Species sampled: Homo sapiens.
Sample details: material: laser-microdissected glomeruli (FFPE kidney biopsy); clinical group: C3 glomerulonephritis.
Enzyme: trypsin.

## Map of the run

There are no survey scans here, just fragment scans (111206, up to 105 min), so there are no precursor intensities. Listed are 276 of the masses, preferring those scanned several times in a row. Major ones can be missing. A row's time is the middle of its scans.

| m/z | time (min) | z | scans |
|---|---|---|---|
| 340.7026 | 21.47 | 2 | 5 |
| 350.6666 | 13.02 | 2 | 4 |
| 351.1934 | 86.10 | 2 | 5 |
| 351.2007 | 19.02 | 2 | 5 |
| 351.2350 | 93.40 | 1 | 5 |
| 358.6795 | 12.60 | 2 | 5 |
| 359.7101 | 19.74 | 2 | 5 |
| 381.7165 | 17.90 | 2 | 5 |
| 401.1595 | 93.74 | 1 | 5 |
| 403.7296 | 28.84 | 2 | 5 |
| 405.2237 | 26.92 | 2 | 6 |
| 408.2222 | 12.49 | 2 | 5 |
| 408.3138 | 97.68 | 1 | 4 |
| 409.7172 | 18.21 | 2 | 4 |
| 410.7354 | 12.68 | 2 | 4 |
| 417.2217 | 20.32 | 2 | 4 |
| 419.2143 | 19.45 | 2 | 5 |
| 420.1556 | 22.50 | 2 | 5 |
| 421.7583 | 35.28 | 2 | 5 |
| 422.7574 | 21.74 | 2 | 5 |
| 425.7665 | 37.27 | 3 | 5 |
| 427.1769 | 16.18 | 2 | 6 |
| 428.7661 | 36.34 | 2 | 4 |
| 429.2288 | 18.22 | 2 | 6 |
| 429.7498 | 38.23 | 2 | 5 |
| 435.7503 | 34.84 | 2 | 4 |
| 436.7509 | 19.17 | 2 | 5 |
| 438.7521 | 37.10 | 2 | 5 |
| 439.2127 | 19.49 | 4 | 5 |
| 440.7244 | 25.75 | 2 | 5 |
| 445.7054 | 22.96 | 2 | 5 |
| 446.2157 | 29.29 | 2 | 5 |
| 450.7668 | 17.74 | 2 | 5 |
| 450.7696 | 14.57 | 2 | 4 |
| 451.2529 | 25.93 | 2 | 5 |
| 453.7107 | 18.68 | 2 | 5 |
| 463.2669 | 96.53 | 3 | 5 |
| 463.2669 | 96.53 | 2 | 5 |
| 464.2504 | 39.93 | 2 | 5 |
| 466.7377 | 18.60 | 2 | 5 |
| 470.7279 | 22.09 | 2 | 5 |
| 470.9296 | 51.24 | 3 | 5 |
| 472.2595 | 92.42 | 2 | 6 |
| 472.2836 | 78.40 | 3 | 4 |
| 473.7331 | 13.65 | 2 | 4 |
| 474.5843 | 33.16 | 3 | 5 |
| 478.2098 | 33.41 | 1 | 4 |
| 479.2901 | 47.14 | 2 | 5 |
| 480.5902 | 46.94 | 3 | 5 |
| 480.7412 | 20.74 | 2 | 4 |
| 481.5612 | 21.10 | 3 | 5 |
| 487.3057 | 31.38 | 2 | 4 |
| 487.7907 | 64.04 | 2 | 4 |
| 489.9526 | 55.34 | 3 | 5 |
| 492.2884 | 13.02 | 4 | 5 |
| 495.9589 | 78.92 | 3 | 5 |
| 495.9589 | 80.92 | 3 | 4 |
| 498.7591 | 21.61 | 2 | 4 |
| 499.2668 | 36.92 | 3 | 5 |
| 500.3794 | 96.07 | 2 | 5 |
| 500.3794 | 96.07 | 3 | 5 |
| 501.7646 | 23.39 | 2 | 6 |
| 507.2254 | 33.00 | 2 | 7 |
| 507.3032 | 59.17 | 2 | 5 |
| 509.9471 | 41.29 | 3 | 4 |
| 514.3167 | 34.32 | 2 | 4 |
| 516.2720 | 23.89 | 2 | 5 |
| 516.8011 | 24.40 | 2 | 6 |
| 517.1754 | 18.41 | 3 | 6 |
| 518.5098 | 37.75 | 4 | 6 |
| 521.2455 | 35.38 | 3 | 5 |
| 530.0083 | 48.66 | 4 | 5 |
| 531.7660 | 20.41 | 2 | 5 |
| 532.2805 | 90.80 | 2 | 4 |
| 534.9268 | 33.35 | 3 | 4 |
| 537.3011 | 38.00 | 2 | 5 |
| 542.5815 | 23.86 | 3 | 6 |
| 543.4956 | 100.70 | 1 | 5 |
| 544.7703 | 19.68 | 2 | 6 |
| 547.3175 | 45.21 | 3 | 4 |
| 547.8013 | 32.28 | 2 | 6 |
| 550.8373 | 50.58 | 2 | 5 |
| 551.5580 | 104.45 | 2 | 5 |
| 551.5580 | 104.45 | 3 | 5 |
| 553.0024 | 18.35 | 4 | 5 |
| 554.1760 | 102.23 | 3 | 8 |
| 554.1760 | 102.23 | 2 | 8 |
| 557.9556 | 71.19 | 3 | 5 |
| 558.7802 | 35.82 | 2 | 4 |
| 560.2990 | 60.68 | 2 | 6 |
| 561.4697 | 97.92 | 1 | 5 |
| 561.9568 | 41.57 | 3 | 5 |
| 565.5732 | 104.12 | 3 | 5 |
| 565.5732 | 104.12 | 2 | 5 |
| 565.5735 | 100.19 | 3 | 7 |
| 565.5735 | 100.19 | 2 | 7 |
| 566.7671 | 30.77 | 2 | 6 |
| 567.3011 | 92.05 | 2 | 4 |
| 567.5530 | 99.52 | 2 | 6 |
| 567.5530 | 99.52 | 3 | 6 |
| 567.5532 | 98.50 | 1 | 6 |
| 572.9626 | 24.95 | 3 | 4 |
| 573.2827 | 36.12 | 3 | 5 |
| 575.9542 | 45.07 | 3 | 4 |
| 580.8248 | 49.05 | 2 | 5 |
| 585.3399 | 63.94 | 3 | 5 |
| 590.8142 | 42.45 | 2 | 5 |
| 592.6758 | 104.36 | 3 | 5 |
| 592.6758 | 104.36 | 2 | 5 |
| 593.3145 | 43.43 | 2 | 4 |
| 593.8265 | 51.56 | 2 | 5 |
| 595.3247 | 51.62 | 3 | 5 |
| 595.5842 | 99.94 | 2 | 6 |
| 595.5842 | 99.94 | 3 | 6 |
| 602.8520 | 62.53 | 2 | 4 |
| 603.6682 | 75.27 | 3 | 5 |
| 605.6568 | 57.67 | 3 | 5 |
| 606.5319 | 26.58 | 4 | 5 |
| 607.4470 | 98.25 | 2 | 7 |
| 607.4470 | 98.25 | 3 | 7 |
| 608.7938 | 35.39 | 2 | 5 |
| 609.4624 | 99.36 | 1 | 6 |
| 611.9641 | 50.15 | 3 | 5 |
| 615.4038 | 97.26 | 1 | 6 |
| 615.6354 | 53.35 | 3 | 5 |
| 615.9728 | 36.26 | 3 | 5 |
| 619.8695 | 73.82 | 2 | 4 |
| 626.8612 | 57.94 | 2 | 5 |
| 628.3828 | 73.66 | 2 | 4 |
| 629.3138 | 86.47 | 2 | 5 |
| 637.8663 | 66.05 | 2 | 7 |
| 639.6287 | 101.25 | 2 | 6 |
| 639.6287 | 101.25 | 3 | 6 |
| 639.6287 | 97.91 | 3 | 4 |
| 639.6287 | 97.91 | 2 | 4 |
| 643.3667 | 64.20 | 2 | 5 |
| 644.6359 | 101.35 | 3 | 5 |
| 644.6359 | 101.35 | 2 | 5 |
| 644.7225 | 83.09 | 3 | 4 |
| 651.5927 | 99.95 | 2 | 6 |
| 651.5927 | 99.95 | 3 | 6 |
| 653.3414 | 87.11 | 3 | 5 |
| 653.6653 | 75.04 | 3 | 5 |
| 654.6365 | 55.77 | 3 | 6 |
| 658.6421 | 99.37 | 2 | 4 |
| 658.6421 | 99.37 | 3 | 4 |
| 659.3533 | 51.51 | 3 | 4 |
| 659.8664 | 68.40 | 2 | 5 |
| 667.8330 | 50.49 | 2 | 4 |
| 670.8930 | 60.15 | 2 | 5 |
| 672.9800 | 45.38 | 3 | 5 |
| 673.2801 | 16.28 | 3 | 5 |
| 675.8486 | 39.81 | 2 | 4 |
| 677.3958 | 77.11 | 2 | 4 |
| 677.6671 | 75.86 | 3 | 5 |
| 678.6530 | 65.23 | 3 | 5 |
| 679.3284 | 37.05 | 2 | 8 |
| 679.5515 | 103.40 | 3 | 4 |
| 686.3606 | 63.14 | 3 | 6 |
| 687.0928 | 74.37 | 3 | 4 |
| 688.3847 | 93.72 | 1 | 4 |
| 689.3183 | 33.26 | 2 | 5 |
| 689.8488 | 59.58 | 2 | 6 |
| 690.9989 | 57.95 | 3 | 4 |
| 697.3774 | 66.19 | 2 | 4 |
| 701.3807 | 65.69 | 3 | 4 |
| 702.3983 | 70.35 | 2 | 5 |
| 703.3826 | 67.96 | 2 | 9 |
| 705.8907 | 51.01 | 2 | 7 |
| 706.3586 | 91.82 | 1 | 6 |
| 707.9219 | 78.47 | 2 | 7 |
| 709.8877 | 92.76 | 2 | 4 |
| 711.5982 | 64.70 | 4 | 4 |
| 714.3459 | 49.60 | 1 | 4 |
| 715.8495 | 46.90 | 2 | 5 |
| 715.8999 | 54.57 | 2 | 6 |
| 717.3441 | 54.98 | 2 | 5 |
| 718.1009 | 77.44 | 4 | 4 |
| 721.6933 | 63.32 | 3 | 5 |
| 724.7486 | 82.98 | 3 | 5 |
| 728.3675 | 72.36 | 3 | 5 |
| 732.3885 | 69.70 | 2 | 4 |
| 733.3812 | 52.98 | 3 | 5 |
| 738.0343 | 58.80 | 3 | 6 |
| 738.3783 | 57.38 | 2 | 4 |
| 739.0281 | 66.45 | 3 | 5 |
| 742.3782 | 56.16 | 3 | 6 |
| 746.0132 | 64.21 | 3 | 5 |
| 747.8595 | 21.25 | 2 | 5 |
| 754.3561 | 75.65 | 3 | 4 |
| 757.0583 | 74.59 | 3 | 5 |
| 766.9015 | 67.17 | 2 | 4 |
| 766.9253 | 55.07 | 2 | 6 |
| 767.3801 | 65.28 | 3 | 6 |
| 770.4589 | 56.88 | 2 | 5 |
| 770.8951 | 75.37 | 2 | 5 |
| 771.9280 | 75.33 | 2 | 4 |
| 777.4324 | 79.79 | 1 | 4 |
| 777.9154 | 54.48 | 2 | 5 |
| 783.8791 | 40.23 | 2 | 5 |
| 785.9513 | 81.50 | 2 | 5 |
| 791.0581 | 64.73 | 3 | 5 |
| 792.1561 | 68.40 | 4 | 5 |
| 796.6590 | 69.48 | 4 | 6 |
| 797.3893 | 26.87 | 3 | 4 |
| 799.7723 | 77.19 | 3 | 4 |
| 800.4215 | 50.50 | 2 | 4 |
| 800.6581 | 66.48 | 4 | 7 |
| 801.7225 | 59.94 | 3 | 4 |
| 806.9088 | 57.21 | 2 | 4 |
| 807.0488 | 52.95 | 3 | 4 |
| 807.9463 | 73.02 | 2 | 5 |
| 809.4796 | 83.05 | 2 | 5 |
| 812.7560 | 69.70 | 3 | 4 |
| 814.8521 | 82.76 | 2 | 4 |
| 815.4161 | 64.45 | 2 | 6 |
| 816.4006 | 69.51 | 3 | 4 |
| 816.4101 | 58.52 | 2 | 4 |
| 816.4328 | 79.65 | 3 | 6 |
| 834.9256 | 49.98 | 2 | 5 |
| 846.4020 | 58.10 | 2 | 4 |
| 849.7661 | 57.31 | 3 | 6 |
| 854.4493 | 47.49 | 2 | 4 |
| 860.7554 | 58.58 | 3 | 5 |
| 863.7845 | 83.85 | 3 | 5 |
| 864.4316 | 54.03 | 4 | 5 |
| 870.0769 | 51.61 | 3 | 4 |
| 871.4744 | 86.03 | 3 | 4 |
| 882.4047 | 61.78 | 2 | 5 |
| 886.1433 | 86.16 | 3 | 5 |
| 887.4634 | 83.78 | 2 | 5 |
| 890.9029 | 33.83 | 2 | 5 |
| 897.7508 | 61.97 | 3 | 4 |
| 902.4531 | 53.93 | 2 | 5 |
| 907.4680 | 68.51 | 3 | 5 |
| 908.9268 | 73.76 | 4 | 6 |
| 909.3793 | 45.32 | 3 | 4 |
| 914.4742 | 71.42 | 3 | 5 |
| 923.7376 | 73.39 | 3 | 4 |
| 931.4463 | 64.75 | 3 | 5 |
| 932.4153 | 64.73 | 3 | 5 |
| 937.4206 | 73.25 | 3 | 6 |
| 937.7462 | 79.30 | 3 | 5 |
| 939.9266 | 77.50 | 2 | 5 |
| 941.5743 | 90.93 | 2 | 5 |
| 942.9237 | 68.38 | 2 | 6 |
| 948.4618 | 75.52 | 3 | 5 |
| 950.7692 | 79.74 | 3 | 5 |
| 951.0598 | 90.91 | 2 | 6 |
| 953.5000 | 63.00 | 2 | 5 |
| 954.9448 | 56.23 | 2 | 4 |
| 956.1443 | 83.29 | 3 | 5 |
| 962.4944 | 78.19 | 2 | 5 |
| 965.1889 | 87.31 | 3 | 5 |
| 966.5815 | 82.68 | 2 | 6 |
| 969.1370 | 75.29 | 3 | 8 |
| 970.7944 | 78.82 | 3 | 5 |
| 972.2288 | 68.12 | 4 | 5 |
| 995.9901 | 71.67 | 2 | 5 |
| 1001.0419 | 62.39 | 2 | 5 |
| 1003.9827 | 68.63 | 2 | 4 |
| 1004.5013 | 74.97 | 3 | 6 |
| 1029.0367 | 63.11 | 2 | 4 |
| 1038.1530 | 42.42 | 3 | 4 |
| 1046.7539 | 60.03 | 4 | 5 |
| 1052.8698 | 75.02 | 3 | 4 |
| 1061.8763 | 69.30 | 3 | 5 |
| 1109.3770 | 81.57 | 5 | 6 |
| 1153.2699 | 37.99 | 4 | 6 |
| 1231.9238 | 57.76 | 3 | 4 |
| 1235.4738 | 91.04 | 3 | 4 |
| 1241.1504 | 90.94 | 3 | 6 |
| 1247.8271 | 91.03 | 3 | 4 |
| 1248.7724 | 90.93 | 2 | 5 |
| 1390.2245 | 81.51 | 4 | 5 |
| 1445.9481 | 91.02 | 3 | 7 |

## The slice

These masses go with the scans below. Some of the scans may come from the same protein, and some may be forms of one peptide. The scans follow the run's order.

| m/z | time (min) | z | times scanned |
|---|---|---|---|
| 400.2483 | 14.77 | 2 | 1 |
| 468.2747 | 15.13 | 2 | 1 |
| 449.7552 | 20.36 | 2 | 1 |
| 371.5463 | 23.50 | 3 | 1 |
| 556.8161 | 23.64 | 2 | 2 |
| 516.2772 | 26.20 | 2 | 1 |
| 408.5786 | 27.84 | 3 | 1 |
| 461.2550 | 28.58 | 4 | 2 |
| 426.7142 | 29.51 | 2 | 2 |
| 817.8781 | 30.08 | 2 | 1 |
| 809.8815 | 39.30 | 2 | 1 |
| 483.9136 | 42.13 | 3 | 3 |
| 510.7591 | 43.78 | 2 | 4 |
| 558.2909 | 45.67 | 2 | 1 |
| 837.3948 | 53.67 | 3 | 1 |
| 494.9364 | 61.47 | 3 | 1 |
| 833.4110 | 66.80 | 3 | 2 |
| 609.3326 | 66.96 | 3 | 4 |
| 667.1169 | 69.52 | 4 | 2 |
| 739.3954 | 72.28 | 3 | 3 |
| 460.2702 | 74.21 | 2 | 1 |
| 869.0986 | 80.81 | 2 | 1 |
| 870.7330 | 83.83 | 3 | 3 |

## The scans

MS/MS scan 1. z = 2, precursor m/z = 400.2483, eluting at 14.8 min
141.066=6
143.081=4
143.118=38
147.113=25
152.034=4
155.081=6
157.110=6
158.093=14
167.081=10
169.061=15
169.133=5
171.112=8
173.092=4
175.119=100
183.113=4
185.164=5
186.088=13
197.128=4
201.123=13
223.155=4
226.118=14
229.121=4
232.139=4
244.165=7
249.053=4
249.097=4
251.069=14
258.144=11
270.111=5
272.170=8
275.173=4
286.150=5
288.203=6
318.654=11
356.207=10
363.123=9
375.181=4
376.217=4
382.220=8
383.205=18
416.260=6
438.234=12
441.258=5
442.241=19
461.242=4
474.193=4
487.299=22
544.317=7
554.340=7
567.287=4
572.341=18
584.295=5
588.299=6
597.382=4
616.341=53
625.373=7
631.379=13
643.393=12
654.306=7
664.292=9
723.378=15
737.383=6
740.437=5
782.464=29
Sequences that fit: {"RVGGALAR": "almost certain"}
Peak assignments: y1 +R 175.119, y5 487.299, y6 +G 544.317, y7 +V 643.393, b5 441.258, b6 +L 554.340, b7 +A 625.373, y1-H2O 157.110, y1-NH3 158.093, a7 597.382, int. GGA 186.088

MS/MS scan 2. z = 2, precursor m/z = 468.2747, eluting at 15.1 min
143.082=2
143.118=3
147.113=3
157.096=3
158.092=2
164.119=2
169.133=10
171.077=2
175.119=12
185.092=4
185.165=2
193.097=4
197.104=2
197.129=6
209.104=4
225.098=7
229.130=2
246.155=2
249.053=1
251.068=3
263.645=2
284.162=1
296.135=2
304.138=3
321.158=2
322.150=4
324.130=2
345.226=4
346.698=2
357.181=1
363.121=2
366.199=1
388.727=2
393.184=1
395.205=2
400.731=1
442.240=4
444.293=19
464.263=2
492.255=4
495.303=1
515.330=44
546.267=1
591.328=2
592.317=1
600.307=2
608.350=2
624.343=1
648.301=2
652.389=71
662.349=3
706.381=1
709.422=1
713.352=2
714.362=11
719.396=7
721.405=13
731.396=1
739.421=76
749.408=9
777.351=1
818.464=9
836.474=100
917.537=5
Sequences that fit: {"VPSHAVVAR": "almost certain"}
Peak assignments: y1 +R 175.119, y2 +A 246.155, y3 +V 345.226, y4 +V 444.293, y5 +A 515.330, y6 +H 652.389, y7 +S 739.421, y8 +P 836.474, b2 +VP 197.129, b3 +S 284.162, b5 +HA 492.255, b6 +V 591.328, y1-NH3 158.092, y2-NH3 229.130, y7-H2O 721.405, y8-H2O 818.464, a2 169.133, a5 464.263, int. PS-CO 157.096, int. PS 185.092, int. SH-CO 197.104, int. HA 209.104, int. SH 225.098, int. SHA 296.135, int. PSH-H2O 304.138, int. PSH 322.150, int. SHAV 395.205

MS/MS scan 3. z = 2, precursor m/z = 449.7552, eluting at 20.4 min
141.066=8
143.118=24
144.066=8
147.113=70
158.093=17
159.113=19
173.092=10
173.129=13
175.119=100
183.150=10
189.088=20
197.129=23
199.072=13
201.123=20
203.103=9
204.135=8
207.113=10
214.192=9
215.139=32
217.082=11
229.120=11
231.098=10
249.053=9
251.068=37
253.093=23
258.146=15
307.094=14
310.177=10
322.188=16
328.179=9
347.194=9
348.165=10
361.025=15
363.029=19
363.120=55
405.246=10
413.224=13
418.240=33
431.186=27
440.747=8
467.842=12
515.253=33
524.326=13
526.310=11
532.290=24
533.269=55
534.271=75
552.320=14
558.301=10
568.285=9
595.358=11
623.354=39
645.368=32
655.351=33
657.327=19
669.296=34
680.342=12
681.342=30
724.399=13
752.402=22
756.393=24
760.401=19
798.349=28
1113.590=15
Sequences that fit: {"K(+14.02)VYFAEK": "highly likely"}
Peak assignments: y1 +K 147.113, y3 +AE 347.194, y5 +YF 657.327, y6 +V 756.393, b3 +K(+14.02)VY 405.246, b4 +F 552.320, b5 +A 623.354, b6 +E 752.402, y2-H2O 258.146, a2 214.192, a4 524.326, a5 595.358, p-H2O²⁺ 440.747

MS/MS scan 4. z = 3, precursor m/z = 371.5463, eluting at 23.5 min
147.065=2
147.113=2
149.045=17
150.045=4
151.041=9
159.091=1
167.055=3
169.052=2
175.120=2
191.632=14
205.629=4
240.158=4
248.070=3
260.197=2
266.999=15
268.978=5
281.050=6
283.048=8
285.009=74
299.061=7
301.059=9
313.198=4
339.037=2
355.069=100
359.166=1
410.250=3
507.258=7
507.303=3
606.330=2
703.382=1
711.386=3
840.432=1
Sequences that fit: {"VRGPPVSC(+57.02)IK": "highly likely"}
Peak assignments: y1 +K 147.113, y2 +I 260.197, y4 +SC(+57.02) 507.258, y5 +V 606.330, y6 +P 703.382, b3 +VRG 313.198, b4 +P 410.250, b4²⁺ 205.629, b5 +P 507.303, y8-NH3 840.432

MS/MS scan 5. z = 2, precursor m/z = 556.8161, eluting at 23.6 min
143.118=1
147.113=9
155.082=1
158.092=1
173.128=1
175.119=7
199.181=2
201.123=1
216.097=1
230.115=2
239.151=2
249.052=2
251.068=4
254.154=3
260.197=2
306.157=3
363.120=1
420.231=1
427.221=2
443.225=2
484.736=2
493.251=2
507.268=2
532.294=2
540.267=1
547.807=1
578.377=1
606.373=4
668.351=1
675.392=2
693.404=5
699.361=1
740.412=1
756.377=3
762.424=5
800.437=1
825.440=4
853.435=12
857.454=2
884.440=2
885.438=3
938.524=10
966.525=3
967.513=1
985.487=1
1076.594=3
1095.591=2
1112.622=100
Sequences that fit: {"VRGPPVSC(+57.02)IK": "almost certain"}
Peak assignments: y1 +K 147.113, y2 +I 260.197, y3 +C(+57.02) 420.231, y7 800.437, y8 +G 857.454, b5²⁺ 254.154, b6 +V 606.373, b7 +S 693.404, b8 +C(+57.02) 853.435, b8²⁺ 427.221, b9 +I 966.525, b2-NH3 239.151, b7-H2O 675.392, a6 578.377, a8 825.440, a9 938.524, p-H2O²⁺ 547.807, p 1112.622

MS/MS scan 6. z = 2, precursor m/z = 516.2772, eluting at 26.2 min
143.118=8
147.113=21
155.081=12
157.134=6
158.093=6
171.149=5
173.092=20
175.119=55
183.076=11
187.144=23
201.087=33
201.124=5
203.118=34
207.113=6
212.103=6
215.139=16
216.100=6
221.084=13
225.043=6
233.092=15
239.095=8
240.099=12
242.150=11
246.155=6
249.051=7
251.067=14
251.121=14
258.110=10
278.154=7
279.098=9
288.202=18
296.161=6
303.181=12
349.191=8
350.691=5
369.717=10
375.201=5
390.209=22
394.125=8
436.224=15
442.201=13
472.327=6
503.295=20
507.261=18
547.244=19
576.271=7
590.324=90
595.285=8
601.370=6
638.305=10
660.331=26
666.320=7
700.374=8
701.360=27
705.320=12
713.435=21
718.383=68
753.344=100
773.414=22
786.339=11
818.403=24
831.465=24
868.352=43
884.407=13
Sequences that fit: {"EALQSLSQR": "almost certain"}
Peak assignments: y1 +R 175.119, y2 +Q 303.181, y3 +S 390.209, y4 +L 503.295, y5 +S 590.324, y6 +Q 718.383, y7 +L 831.465, b2 +EA 201.087, y1-NH3 158.093, y6-H2O 700.374, y6-NH3 701.360, y6-H2O²⁺ 350.691, b2-H2O 183.076, b3-H2O 296.161, a2 173.092
Further peaks fit a co-eluting peptide: YDDMASAMK (2+, m/z 516.21): y1 147.113, y2 278.154, b2 279.098, y3 349.191, b3 394.125, y4 436.224, y5 507.261, y8 868.352

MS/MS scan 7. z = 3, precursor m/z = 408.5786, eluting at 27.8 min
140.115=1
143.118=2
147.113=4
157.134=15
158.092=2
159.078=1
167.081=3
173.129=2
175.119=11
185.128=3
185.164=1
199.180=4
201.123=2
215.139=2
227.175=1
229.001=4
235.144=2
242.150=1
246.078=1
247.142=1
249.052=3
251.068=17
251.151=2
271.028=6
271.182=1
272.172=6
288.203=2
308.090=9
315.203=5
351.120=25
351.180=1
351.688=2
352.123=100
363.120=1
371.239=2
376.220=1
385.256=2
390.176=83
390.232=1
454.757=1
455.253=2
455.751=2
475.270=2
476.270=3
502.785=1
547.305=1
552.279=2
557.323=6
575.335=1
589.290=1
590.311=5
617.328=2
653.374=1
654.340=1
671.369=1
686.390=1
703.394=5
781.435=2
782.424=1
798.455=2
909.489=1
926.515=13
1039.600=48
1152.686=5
Sequences that fit: {"ALLQQERPIR": "almost certain"}
Peak assignments: y1 +R 175.119, y2 +I 288.203, y3 +P 385.256, y4²⁺ +R 271.182, y6 +QE 798.455, y7 +Q 926.515, y8 +L 1039.600, y9 +L 1152.686, b2 +AL 185.128, y1-NH3 158.092, y5-NH3 653.374, y6-NH3 781.435, y7-NH3 909.489, y7-H2O²⁺ 454.757, y7-NH3²⁺ 455.253, a2 157.134, y7-NH3²⁺ isotope 455.751

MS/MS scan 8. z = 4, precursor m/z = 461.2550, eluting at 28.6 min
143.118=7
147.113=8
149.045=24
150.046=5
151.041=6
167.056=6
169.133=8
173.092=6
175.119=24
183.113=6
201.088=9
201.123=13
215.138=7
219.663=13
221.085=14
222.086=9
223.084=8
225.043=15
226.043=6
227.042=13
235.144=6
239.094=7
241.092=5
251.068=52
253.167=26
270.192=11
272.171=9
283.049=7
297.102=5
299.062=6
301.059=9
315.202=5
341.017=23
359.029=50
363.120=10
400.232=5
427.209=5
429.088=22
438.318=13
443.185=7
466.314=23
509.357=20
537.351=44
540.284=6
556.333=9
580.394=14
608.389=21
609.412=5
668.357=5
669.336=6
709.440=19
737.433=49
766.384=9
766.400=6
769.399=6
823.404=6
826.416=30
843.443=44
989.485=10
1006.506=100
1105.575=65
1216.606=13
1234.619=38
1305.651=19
Sequences that fit: {"LRPVAAEVYGTERQPR": "almost certain"}
Peak assignments: y1 +R 175.119, y2 +P 272.171, y3 +Q 400.232, y4 +R 556.333, y7 +GTE 843.443, y8 +Y 1006.506, y9 +V 1105.575, y10 +E 1234.619, y11 +A 1305.651, b2 +LR 270.192, b4 +PV 466.314, b5 +A 537.351, b6 +A 608.389, b7 +E 737.433, y6-NH3 769.399, y7-NH3 826.416, y8-NH3 989.485, y10-H2O 1216.606, b2-NH3 253.167, a4 438.318, a5 509.357, a6 580.394, a7 709.440, int. AE-CO 173.092, int. AE 201.088

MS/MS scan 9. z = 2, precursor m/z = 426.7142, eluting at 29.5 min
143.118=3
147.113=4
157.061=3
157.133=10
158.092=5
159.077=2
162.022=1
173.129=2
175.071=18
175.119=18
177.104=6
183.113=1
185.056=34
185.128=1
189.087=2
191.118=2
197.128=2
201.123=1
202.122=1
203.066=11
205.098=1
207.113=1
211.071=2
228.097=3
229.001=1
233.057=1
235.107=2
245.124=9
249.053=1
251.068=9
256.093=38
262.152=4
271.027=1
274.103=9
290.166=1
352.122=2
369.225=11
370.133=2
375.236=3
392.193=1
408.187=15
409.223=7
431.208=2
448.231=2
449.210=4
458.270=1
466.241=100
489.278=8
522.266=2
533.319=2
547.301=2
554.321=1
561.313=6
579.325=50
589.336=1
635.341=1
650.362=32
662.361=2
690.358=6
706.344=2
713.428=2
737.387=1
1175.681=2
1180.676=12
Sequences that fit: {"DSAIGFSR": "almost certain"}
Peak assignments: y1 +R 175.119, y2 +S 262.152, y3 +F 409.223, y4 +G 466.241, y5 +I 579.325, y5²⁺ 290.166, y6 +A 650.362, y7 +S 737.387, b2 +DS 203.066, b3 +A 274.103, y1-NH3 158.092, y2-NH3 245.124, y3-NH3 392.193, y4-H2O 448.231, y4-NH3 449.210, y5-H2O 561.313, b2-H2O 185.056, b3-H2O 256.093, a2 175.071, int. AI-CO 157.133, int. SA 159.077, int. GF-CO 177.104, int. AI 185.128, int. GF 205.098, int. FS-CO 207.113, int. FS 235.107

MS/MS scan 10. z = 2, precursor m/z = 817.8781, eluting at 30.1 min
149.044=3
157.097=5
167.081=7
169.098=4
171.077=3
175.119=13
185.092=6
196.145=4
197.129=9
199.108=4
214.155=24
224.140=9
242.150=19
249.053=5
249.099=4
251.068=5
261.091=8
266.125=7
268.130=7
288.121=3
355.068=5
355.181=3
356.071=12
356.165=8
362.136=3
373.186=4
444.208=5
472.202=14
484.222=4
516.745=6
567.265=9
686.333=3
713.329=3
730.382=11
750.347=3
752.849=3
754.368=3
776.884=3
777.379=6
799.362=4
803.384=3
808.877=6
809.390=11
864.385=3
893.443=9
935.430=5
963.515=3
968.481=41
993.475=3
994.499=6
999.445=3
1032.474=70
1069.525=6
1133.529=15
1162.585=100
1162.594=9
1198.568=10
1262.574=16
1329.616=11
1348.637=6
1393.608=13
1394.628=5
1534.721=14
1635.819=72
Sequences that fit: {"QLMETPANEM(+15.99)TPTR": "almost certain"}
Peak assignments: y1 +R 175.119, y6 750.347, y7 +N 864.385, y8 +A 935.430, y9 +P 1032.474, y9²⁺ 516.745, y10 +T 1133.529, y10²⁺ 567.265, y11 +E 1262.574, y12 +M 1393.608, b2 +QL 242.150, b3 +M 373.186, y9-CH4SO 968.481, y10-CH4SO 1069.525, y11-CH4SO 1198.568, y12-CH4SO 1329.616, b2-H2O 224.140, b3-H2O 355.181, b3-NH3 356.165, b4-H2O 484.222, a2 214.155, p-H2O²⁺ 808.877, int. MET 362.136

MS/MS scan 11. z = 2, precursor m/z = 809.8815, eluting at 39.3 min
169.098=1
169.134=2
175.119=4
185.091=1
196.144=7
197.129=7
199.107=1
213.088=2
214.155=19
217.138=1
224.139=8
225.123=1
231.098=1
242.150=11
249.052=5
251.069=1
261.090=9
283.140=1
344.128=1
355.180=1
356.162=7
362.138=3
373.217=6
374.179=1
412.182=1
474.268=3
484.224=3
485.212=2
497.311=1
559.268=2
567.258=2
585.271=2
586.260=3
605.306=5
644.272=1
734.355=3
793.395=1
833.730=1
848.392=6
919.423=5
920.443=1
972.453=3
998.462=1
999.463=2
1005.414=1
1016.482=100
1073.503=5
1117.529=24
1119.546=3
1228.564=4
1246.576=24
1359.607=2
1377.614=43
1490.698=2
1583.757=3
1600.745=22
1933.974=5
Against scan 10, the neutral mass is about 15.99 Da lighter. Recurring here: scan 10's b2 and y1. Moved by the same mass: scan 10's y6 to 734.355, y7 to 848.392, y8 to 919.423, y9 to 1016.482, y10 to 1117.529.
Sequences that fit: {"QLMETPANEMTPTR": "almost certain"}
Peak assignments: y1 +R 175.119, y3 +PT 373.217, y4 +T 474.268, y5 +M 605.306, y6 +E 734.355, y7 +N 848.392, y8 +A 919.423, y9 +P 1016.482, y10 +T 1117.529, y10²⁺ 559.268, y11 +E 1246.576, y12 +M 1377.614, y13 +L 1490.698, b2 +QL 242.150, y9-H2O 998.462, y9-NH3 999.463, y11-H2O 1228.564, y12-H2O 1359.607, b2-H2O 224.139, b2-NH3 225.123, b3-H2O 355.180, b3-NH3 356.162, b4-H2O 484.224, b4-NH3 485.212, b5-H2O 585.271, b5-NH3 586.260, a2 214.155, int. PA 169.098, int. TP 199.107, int. ET-H2O 213.088, int. ET 231.098, int. ME 261.090, int. PAN 283.140, int. MET-H2O 344.128, int. MET 362.138, int. PANE 412.182, int. PANEMT 644.272

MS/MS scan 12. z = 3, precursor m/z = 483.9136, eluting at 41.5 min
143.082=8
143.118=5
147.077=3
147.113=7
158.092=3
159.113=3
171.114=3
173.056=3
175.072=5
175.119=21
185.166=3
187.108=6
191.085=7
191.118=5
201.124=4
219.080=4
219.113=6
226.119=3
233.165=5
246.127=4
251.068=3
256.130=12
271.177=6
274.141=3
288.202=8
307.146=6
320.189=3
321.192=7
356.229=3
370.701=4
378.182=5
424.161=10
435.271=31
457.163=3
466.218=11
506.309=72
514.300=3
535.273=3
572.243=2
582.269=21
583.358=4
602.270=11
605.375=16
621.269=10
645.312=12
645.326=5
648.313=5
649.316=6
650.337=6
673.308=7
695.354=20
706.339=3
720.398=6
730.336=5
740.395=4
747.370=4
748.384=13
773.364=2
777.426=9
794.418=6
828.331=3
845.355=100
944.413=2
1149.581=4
Sequences that fit: {"C(+57.02)LRDGAGDVAFIR": "almost certain"}
Peak assignments: y1 +R 175.119, y2 +I 288.202, y3 +F 435.271, y4 +A 506.309, y5 +V 605.375, y6 +D 720.398, y7 +G 777.426, b5 602.270, b6 +A 673.308, b7 +G 730.336, b8 +D 845.355, b9 +V 944.413, y1-NH3 158.092, y2-NH3 271.177, b8-NH3 828.331, a2 246.127, a6 645.312, int. VA-CO 143.118, int. VA 171.114, int. DG 173.056, int. AF-CO 191.118, int. AF 219.113

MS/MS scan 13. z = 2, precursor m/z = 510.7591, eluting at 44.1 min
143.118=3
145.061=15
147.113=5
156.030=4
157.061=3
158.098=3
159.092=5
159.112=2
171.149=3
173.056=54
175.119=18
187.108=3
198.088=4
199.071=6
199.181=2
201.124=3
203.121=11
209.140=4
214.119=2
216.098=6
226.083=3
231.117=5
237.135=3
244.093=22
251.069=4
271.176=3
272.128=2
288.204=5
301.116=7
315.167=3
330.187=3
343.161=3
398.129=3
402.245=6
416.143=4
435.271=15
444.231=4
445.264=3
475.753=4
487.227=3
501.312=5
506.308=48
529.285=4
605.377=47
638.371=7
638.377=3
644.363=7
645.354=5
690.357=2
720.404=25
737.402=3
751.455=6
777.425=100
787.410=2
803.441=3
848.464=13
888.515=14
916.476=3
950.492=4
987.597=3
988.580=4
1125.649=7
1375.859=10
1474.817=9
Relative to scan 12, the neutral mass is about 429.22 Da lighter. Recurring here: that scan's y1, y2, y3, y4, y5, y6 and y7. Shifted by that mass: that scan's b5 to 173.056 (b2 here), b6 to 244.093 (b3 here), b7 to 301.116 (b4 here), b8 to 416.143 (b5 here).
Sequences that fit: {"DGAGDVAFIR": "almost certain"}
Peak assignments: y1 +R 175.119, y2 +I 288.204, y3 +F 435.271, y4 +A 506.308, y5 +V 605.377, y6 +D 720.404, y7 +G 777.425, y8 +A 848.464, b2 +DG 173.056, b3 +A 244.093, b4 +G 301.116, b5 +D 416.143, y2-NH3 271.176, b3-H2O 226.083, b5-H2O 398.129, a2 145.061, a3 216.098, int. AGDV 343.161

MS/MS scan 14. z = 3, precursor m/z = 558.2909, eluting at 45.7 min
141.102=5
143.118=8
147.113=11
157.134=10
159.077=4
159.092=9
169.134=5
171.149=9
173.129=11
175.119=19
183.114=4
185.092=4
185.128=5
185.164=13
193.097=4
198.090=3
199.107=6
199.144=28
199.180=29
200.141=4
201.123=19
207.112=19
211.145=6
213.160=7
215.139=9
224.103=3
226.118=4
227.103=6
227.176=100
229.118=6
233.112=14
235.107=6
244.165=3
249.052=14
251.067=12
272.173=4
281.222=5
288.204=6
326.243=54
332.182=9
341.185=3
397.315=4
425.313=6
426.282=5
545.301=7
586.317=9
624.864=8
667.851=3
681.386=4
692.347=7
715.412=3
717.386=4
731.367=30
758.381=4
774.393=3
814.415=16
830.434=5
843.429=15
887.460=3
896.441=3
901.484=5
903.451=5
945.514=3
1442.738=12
Sequences that fit: {"ARVVWC(+57.02)AVGEQELR": "almost certain"}
Peak assignments: y1 +R 175.119, y2 +L 288.204, y4 +QE 545.301, y6 +GE 731.367, y7 +V 830.434, y8 +A 901.484, b4 426.282, b7 +WC(+57.02)A 843.429, imm W 159.092

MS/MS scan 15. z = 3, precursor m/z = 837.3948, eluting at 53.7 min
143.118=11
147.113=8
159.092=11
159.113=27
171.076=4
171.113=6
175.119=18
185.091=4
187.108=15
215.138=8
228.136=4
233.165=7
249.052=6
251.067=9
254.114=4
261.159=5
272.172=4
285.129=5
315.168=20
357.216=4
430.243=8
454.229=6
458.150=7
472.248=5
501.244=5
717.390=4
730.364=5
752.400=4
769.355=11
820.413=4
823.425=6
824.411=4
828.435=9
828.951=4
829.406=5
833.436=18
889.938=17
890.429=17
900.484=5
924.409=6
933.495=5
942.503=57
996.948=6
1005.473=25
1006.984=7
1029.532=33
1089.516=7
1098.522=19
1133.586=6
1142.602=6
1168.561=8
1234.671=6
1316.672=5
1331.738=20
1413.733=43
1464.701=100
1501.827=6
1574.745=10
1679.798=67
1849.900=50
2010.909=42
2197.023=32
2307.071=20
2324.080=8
Sequences that fit: {"SVQWC(+57.02)AVSQPEATK(+14.02)C(+57.02)FQWQR": "less likely"}
Peak assignments: y1 +R 175.119, y6 924.409, y11 1464.701, y13 +SQ 1679.798, y14²⁺ +V 889.938, y15 +A 1849.900, y16²⁺ +C(+57.02) 1005.473, y17²⁺ +W 1098.522, y18 +Q 2324.080, b2 +SV 187.108, b3 +Q 315.168, b4 +W 501.244, y12-H2O 1574.745, y16-NH3²⁺ 996.948, y17-H2O²⁺ 1089.516, y18-NH3 2307.071, a2 159.113, int. AV-CO 143.118, int. AV 171.113, int. VQ 228.136, imm W 159.092

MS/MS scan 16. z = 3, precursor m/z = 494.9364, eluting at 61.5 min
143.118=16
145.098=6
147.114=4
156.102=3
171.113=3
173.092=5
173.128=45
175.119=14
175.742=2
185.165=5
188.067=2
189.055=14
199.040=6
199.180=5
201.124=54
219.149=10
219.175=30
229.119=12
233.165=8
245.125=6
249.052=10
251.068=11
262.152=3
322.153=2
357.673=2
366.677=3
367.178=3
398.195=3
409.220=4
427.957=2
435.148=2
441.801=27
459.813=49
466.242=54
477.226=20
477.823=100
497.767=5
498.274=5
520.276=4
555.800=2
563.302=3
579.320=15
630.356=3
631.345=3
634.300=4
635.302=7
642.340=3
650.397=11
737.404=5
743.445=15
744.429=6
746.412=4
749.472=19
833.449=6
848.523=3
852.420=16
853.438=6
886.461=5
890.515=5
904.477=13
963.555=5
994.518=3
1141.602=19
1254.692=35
Relative to scan 9, this peptide measures about 630.37 Da heavier. The peaks in common include that scan's y1, y2, y3, y4, y5 and y7. Moved by the same mass: scan 9's b2 to 833.449 (b7 here), b3 to 904.477 (b8 here).
Sequences that fit: {"DLLFK(+14.02)DSAIGFSR": "highly likely"}
Peak assignments: y1 +R 175.119, y2 +S 262.152, y3 +F 409.220, y4 +G 466.242, y5 +I 579.320, y7 +SA 737.404, y8 +D 852.420, y9 +K(+14.02) 994.518, y9²⁺ 497.767, y10 +F 1141.602, y11 +L 1254.692, b2 +DL 229.119, b6 746.412, b7 +S 833.449, b8 +A 904.477, y2-NH3 245.125, b8-H2O 886.461, a2 201.124

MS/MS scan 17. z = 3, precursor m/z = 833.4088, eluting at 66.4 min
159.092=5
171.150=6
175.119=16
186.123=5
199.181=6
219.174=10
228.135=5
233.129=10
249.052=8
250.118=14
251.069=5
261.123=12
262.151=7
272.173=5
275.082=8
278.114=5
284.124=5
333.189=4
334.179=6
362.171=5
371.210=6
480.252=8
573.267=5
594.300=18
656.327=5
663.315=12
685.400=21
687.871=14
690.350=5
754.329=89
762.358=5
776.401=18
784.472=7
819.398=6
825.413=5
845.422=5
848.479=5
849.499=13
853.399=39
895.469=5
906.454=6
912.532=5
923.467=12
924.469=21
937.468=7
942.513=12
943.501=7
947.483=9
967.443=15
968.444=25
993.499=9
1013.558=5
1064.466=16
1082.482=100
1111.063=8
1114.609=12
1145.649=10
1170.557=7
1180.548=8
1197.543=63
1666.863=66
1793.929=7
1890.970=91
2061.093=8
Sequences that fit: unknown

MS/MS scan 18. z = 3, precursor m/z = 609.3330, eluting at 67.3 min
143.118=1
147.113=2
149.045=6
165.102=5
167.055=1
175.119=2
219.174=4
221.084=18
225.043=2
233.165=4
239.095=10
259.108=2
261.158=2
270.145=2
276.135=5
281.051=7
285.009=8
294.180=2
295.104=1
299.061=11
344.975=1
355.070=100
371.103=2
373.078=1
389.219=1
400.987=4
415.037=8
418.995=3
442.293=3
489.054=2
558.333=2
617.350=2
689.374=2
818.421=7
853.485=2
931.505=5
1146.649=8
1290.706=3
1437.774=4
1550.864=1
Sequences that fit: {"FQLFGSPSGQK(+14.02)DLLFK": "less likely"}
Peak assignments: y1 +K 147.113, y2 +F 294.180, y10 1146.649, y11²⁺ +S 617.350, y12 +G 1290.706, y13 +F 1437.774, y14 +L 1550.864, b2 +FQ 276.135, b3 +L 389.219, b2-NH3 259.108

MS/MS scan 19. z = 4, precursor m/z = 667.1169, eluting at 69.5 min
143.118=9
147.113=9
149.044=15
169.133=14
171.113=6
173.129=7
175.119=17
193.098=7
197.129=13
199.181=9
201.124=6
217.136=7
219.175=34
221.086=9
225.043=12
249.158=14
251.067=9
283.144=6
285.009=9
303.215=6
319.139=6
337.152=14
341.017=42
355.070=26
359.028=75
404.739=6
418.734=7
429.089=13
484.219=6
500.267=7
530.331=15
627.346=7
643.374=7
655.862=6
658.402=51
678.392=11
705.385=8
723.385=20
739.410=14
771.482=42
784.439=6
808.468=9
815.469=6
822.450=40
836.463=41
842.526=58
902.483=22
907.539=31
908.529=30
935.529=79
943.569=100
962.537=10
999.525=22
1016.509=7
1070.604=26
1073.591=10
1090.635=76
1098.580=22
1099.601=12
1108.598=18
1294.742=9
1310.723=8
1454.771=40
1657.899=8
Sequences that fit: {"VPPRIDSGLYLGSGYFTAIQNLRK": "almost certain"}
Peak assignments: y1 +K 147.113, y2 +R 303.215, y4 +NL 530.331, y5 +Q 658.402, y6 +I 771.482, y7 +A 842.526, y8 +T 943.569, y9 +F 1090.635, y10²⁺ +Y 627.346, y11 +G 1310.723, y11²⁺ 655.862, y13 +GS 1454.771, y14²⁺ +L 784.439, y20²⁺ 1108.598, b2 +VP 197.129, b6 678.392, b8 +SG 822.450, b9 +L 935.529, b10 +Y 1098.580, y9-NH3 1073.591, y20-H2O²⁺ 1099.601, a2 169.133, a9 907.539, a10 1070.604, int. GL-CO 143.118, int. GL 171.113

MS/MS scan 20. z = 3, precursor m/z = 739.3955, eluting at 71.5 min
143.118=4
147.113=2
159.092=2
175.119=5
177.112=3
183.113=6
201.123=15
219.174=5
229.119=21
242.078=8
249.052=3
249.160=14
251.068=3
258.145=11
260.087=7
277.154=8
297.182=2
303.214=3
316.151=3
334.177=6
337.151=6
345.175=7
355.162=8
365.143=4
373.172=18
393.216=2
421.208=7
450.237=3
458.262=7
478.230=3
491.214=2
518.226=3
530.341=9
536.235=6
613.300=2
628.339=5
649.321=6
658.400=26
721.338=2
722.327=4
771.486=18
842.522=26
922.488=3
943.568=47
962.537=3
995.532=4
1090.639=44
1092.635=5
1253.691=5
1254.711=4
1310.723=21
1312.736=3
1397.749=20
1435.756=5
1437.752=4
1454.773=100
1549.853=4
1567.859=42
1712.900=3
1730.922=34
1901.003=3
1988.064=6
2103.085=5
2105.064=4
Compared with scan 19, the neutral mass is about 449.27 Da lighter. The peaks in common include scan 19's y4, y5, y6, y7, y8, y9, y11 and y13. Shifted by that mass: scan 19's b6 to 229.119 (b2 here), b8 to 373.172 (b4 here), b10 to 649.321 (b6 here).
Sequences that fit: {"IDSGLYLGSGYFTAIQNLRK": "almost certain"}
Peak assignments: y1 +K 147.113, y2 +R 303.214, y4 +NL 530.341, y5 +Q 658.400, y6 +I 771.486, y7 +A 842.522, y8 +T 943.568, y9 +F 1090.639, y10 +Y 1253.691, y11 +G 1310.723, y12 +S 1397.749, y13 +G 1454.773, y14 +L 1567.859, y15 +Y 1730.922, y18 +SGL 1988.064, y19 +D 2103.085, b2 +ID 229.119, b3 +S 316.151, b4 +G 373.172, b6 +LY 649.321, y13-NH3 1437.752, y14-H2O 1549.853, y15-H2O 1712.900, b4-H2O 355.162, a2 201.123, a4 345.175, int. DSG-H2O 242.078, int. LY-CO 249.160, int. SGL 258.145, int. DSG 260.087, int. LY 277.154, int. GLY 334.177, int. GSGY 365.143, int. SGLY 421.208

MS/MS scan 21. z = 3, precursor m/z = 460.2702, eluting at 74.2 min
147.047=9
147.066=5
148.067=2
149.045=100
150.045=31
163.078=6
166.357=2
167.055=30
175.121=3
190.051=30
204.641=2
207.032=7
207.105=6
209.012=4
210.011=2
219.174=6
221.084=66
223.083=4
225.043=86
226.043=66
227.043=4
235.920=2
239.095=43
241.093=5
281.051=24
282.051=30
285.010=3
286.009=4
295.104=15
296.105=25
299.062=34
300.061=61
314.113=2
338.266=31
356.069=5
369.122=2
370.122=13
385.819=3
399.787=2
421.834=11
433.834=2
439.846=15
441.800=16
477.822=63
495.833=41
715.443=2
Sequences that fit: unknown

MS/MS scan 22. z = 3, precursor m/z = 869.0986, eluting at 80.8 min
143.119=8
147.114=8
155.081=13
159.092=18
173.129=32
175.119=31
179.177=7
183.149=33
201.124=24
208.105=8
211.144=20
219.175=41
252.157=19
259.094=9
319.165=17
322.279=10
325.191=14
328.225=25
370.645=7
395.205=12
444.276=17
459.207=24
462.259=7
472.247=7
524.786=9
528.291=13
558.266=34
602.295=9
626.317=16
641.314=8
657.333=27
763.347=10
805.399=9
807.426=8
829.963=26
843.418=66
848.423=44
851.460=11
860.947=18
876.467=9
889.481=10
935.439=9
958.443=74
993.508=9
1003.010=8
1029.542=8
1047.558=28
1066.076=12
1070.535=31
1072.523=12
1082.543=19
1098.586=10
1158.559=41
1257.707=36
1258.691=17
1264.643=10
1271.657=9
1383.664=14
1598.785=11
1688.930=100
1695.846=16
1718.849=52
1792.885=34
Sequences that fit: {"SLEELPSGPPPETLSLDWVYGYR": "almost certain"}
Peak assignments: y1 +R 175.119, y3 +GY 395.205, y4 +Y 558.266, y5 +V 657.333, y6 +W 843.418, y7 +D 958.443, y9 +SL 1158.559, y10 +L 1271.657, y13 +PET 1598.785, y14 +P 1695.846, y14²⁺ 848.423, y15 +P 1792.885, b2 +SL 201.124, b4 +EE 459.207, a2 173.129, imm W 159.092

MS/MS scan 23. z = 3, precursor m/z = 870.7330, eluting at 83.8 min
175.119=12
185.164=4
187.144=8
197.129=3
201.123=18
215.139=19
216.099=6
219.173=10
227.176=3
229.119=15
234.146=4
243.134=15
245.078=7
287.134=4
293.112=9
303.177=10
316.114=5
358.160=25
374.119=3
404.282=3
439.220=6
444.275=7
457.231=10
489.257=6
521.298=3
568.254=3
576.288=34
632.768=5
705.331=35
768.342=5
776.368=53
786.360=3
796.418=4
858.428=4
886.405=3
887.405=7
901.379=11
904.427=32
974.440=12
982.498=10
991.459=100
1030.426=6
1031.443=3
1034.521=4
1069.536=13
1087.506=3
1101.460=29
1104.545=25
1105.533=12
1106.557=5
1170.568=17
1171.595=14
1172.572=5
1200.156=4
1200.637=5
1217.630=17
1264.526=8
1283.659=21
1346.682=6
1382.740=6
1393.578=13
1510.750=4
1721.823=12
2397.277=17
Sequences that fit: {"ELVDEEADEAYELLSQAESWQR": "almost certain"}
Peak assignments: y1 +R 175.119, y2 +Q 303.177, y3 +W 489.257, y4 +S 576.288, y5 +E 705.331, y6 +A 776.368, y7 +Q 904.427, y8 +S 991.459, y9 +L 1104.545, y10 +L 1217.630, y11 +E 1346.682, b2 +EL 243.134, b4 +VD 457.231, b7 +EEA 786.360, b8 +D 901.379, b9 +E 1030.426, b10 +A 1101.460, b11 +Y 1264.526, b12 +E 1393.578, y7-NH3 887.405, y8-NH3 974.440, y9-NH3 1087.506, b4-H2O 439.220, b7-H2O 768.342, a2 215.139, int. LS 201.123, int. SQ 216.099, int. LL 227.176, int. DE 245.078, int. SQA 287.134, int. YE 293.112, int. EAD 316.114, int. DEE 374.119

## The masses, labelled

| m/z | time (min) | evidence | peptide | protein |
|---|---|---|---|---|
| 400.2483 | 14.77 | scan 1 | RVGGALAR | LAMA4 |
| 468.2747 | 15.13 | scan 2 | VPSHAVVAR | LTF |
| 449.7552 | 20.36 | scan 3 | K(+14.02)VYFAEK | CRIP2 |
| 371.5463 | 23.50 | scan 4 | VRGPPVSC(+57.02)IK | LTF |
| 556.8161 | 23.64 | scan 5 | VRGPPVSC(+57.02)IK | LTF |
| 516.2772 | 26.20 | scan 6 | EALQSLSQR | EML3 |
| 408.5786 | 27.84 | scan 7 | ALLQQERPIR | FGB |
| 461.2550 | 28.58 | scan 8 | LRPVAAEVYGTERQPR | LTF |
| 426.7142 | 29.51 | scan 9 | DSAIGFSR | LTF |
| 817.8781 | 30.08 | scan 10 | QLMETPANEM(+15.99)TPTR | LAP3 |
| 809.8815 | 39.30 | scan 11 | QLMETPANEMTPTR | LAP3 |
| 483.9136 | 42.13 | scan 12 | C(+57.02)LRDGAGDVAFIR | LTF |
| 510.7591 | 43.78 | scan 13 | DGAGDVAFIR | LTF |
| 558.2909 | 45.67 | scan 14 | ARVVWC(+57.02)AVGEQELR | LTF |
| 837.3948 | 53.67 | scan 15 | SVQWC(+57.02)AVSQPEATK(+14.02)C(+57.02)FQWQR (only a guess) | LTF, if the peptide is right |
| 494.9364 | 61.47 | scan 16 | DLLFK(+14.02)DSAIGFSR | LTF |
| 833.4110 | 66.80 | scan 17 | not assigned | - |
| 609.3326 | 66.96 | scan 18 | FQLFGSPSGQK(+14.02)DLLFK (only a guess) | LTF, if the peptide is right |
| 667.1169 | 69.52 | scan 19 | VPPRIDSGLYLGSGYFTAIQNLRK | LTF |
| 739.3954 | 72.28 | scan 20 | IDSGLYLGSGYFTAIQNLRK | LTF |
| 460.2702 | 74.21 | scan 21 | not assigned | - |
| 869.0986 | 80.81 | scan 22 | SLEELPSGPPPETLSLDWVYGYR | EML3 |
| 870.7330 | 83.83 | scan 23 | ELVDEEADEAYELLSQAESWQR | LAMA4 |

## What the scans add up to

- Scans 1 and 23: 2 peptides of Laminin subunit alpha-4 (LAMA4, Q16363). These scans cover residues 441-462 and 697-704 of its 1823 residues.
- Scans 2, 4, 5, 8, 9, 12, 13, 14, 16, 19 and 20: 10 peptides of Lactotransferrin (LTF, P02788). These scans cover residues 48-57, 93-108, 217-229, 269-277, 316-352 and 362-375 of its 710 residues. Scans 15 and 18 may belong here too.
- Scans 6 and 22: 2 peptides of Echinoderm microtubule-associated protein-like 3 (EML3, Q32P44). These scans cover residues 14-22 and 235-257 of its 896 residues.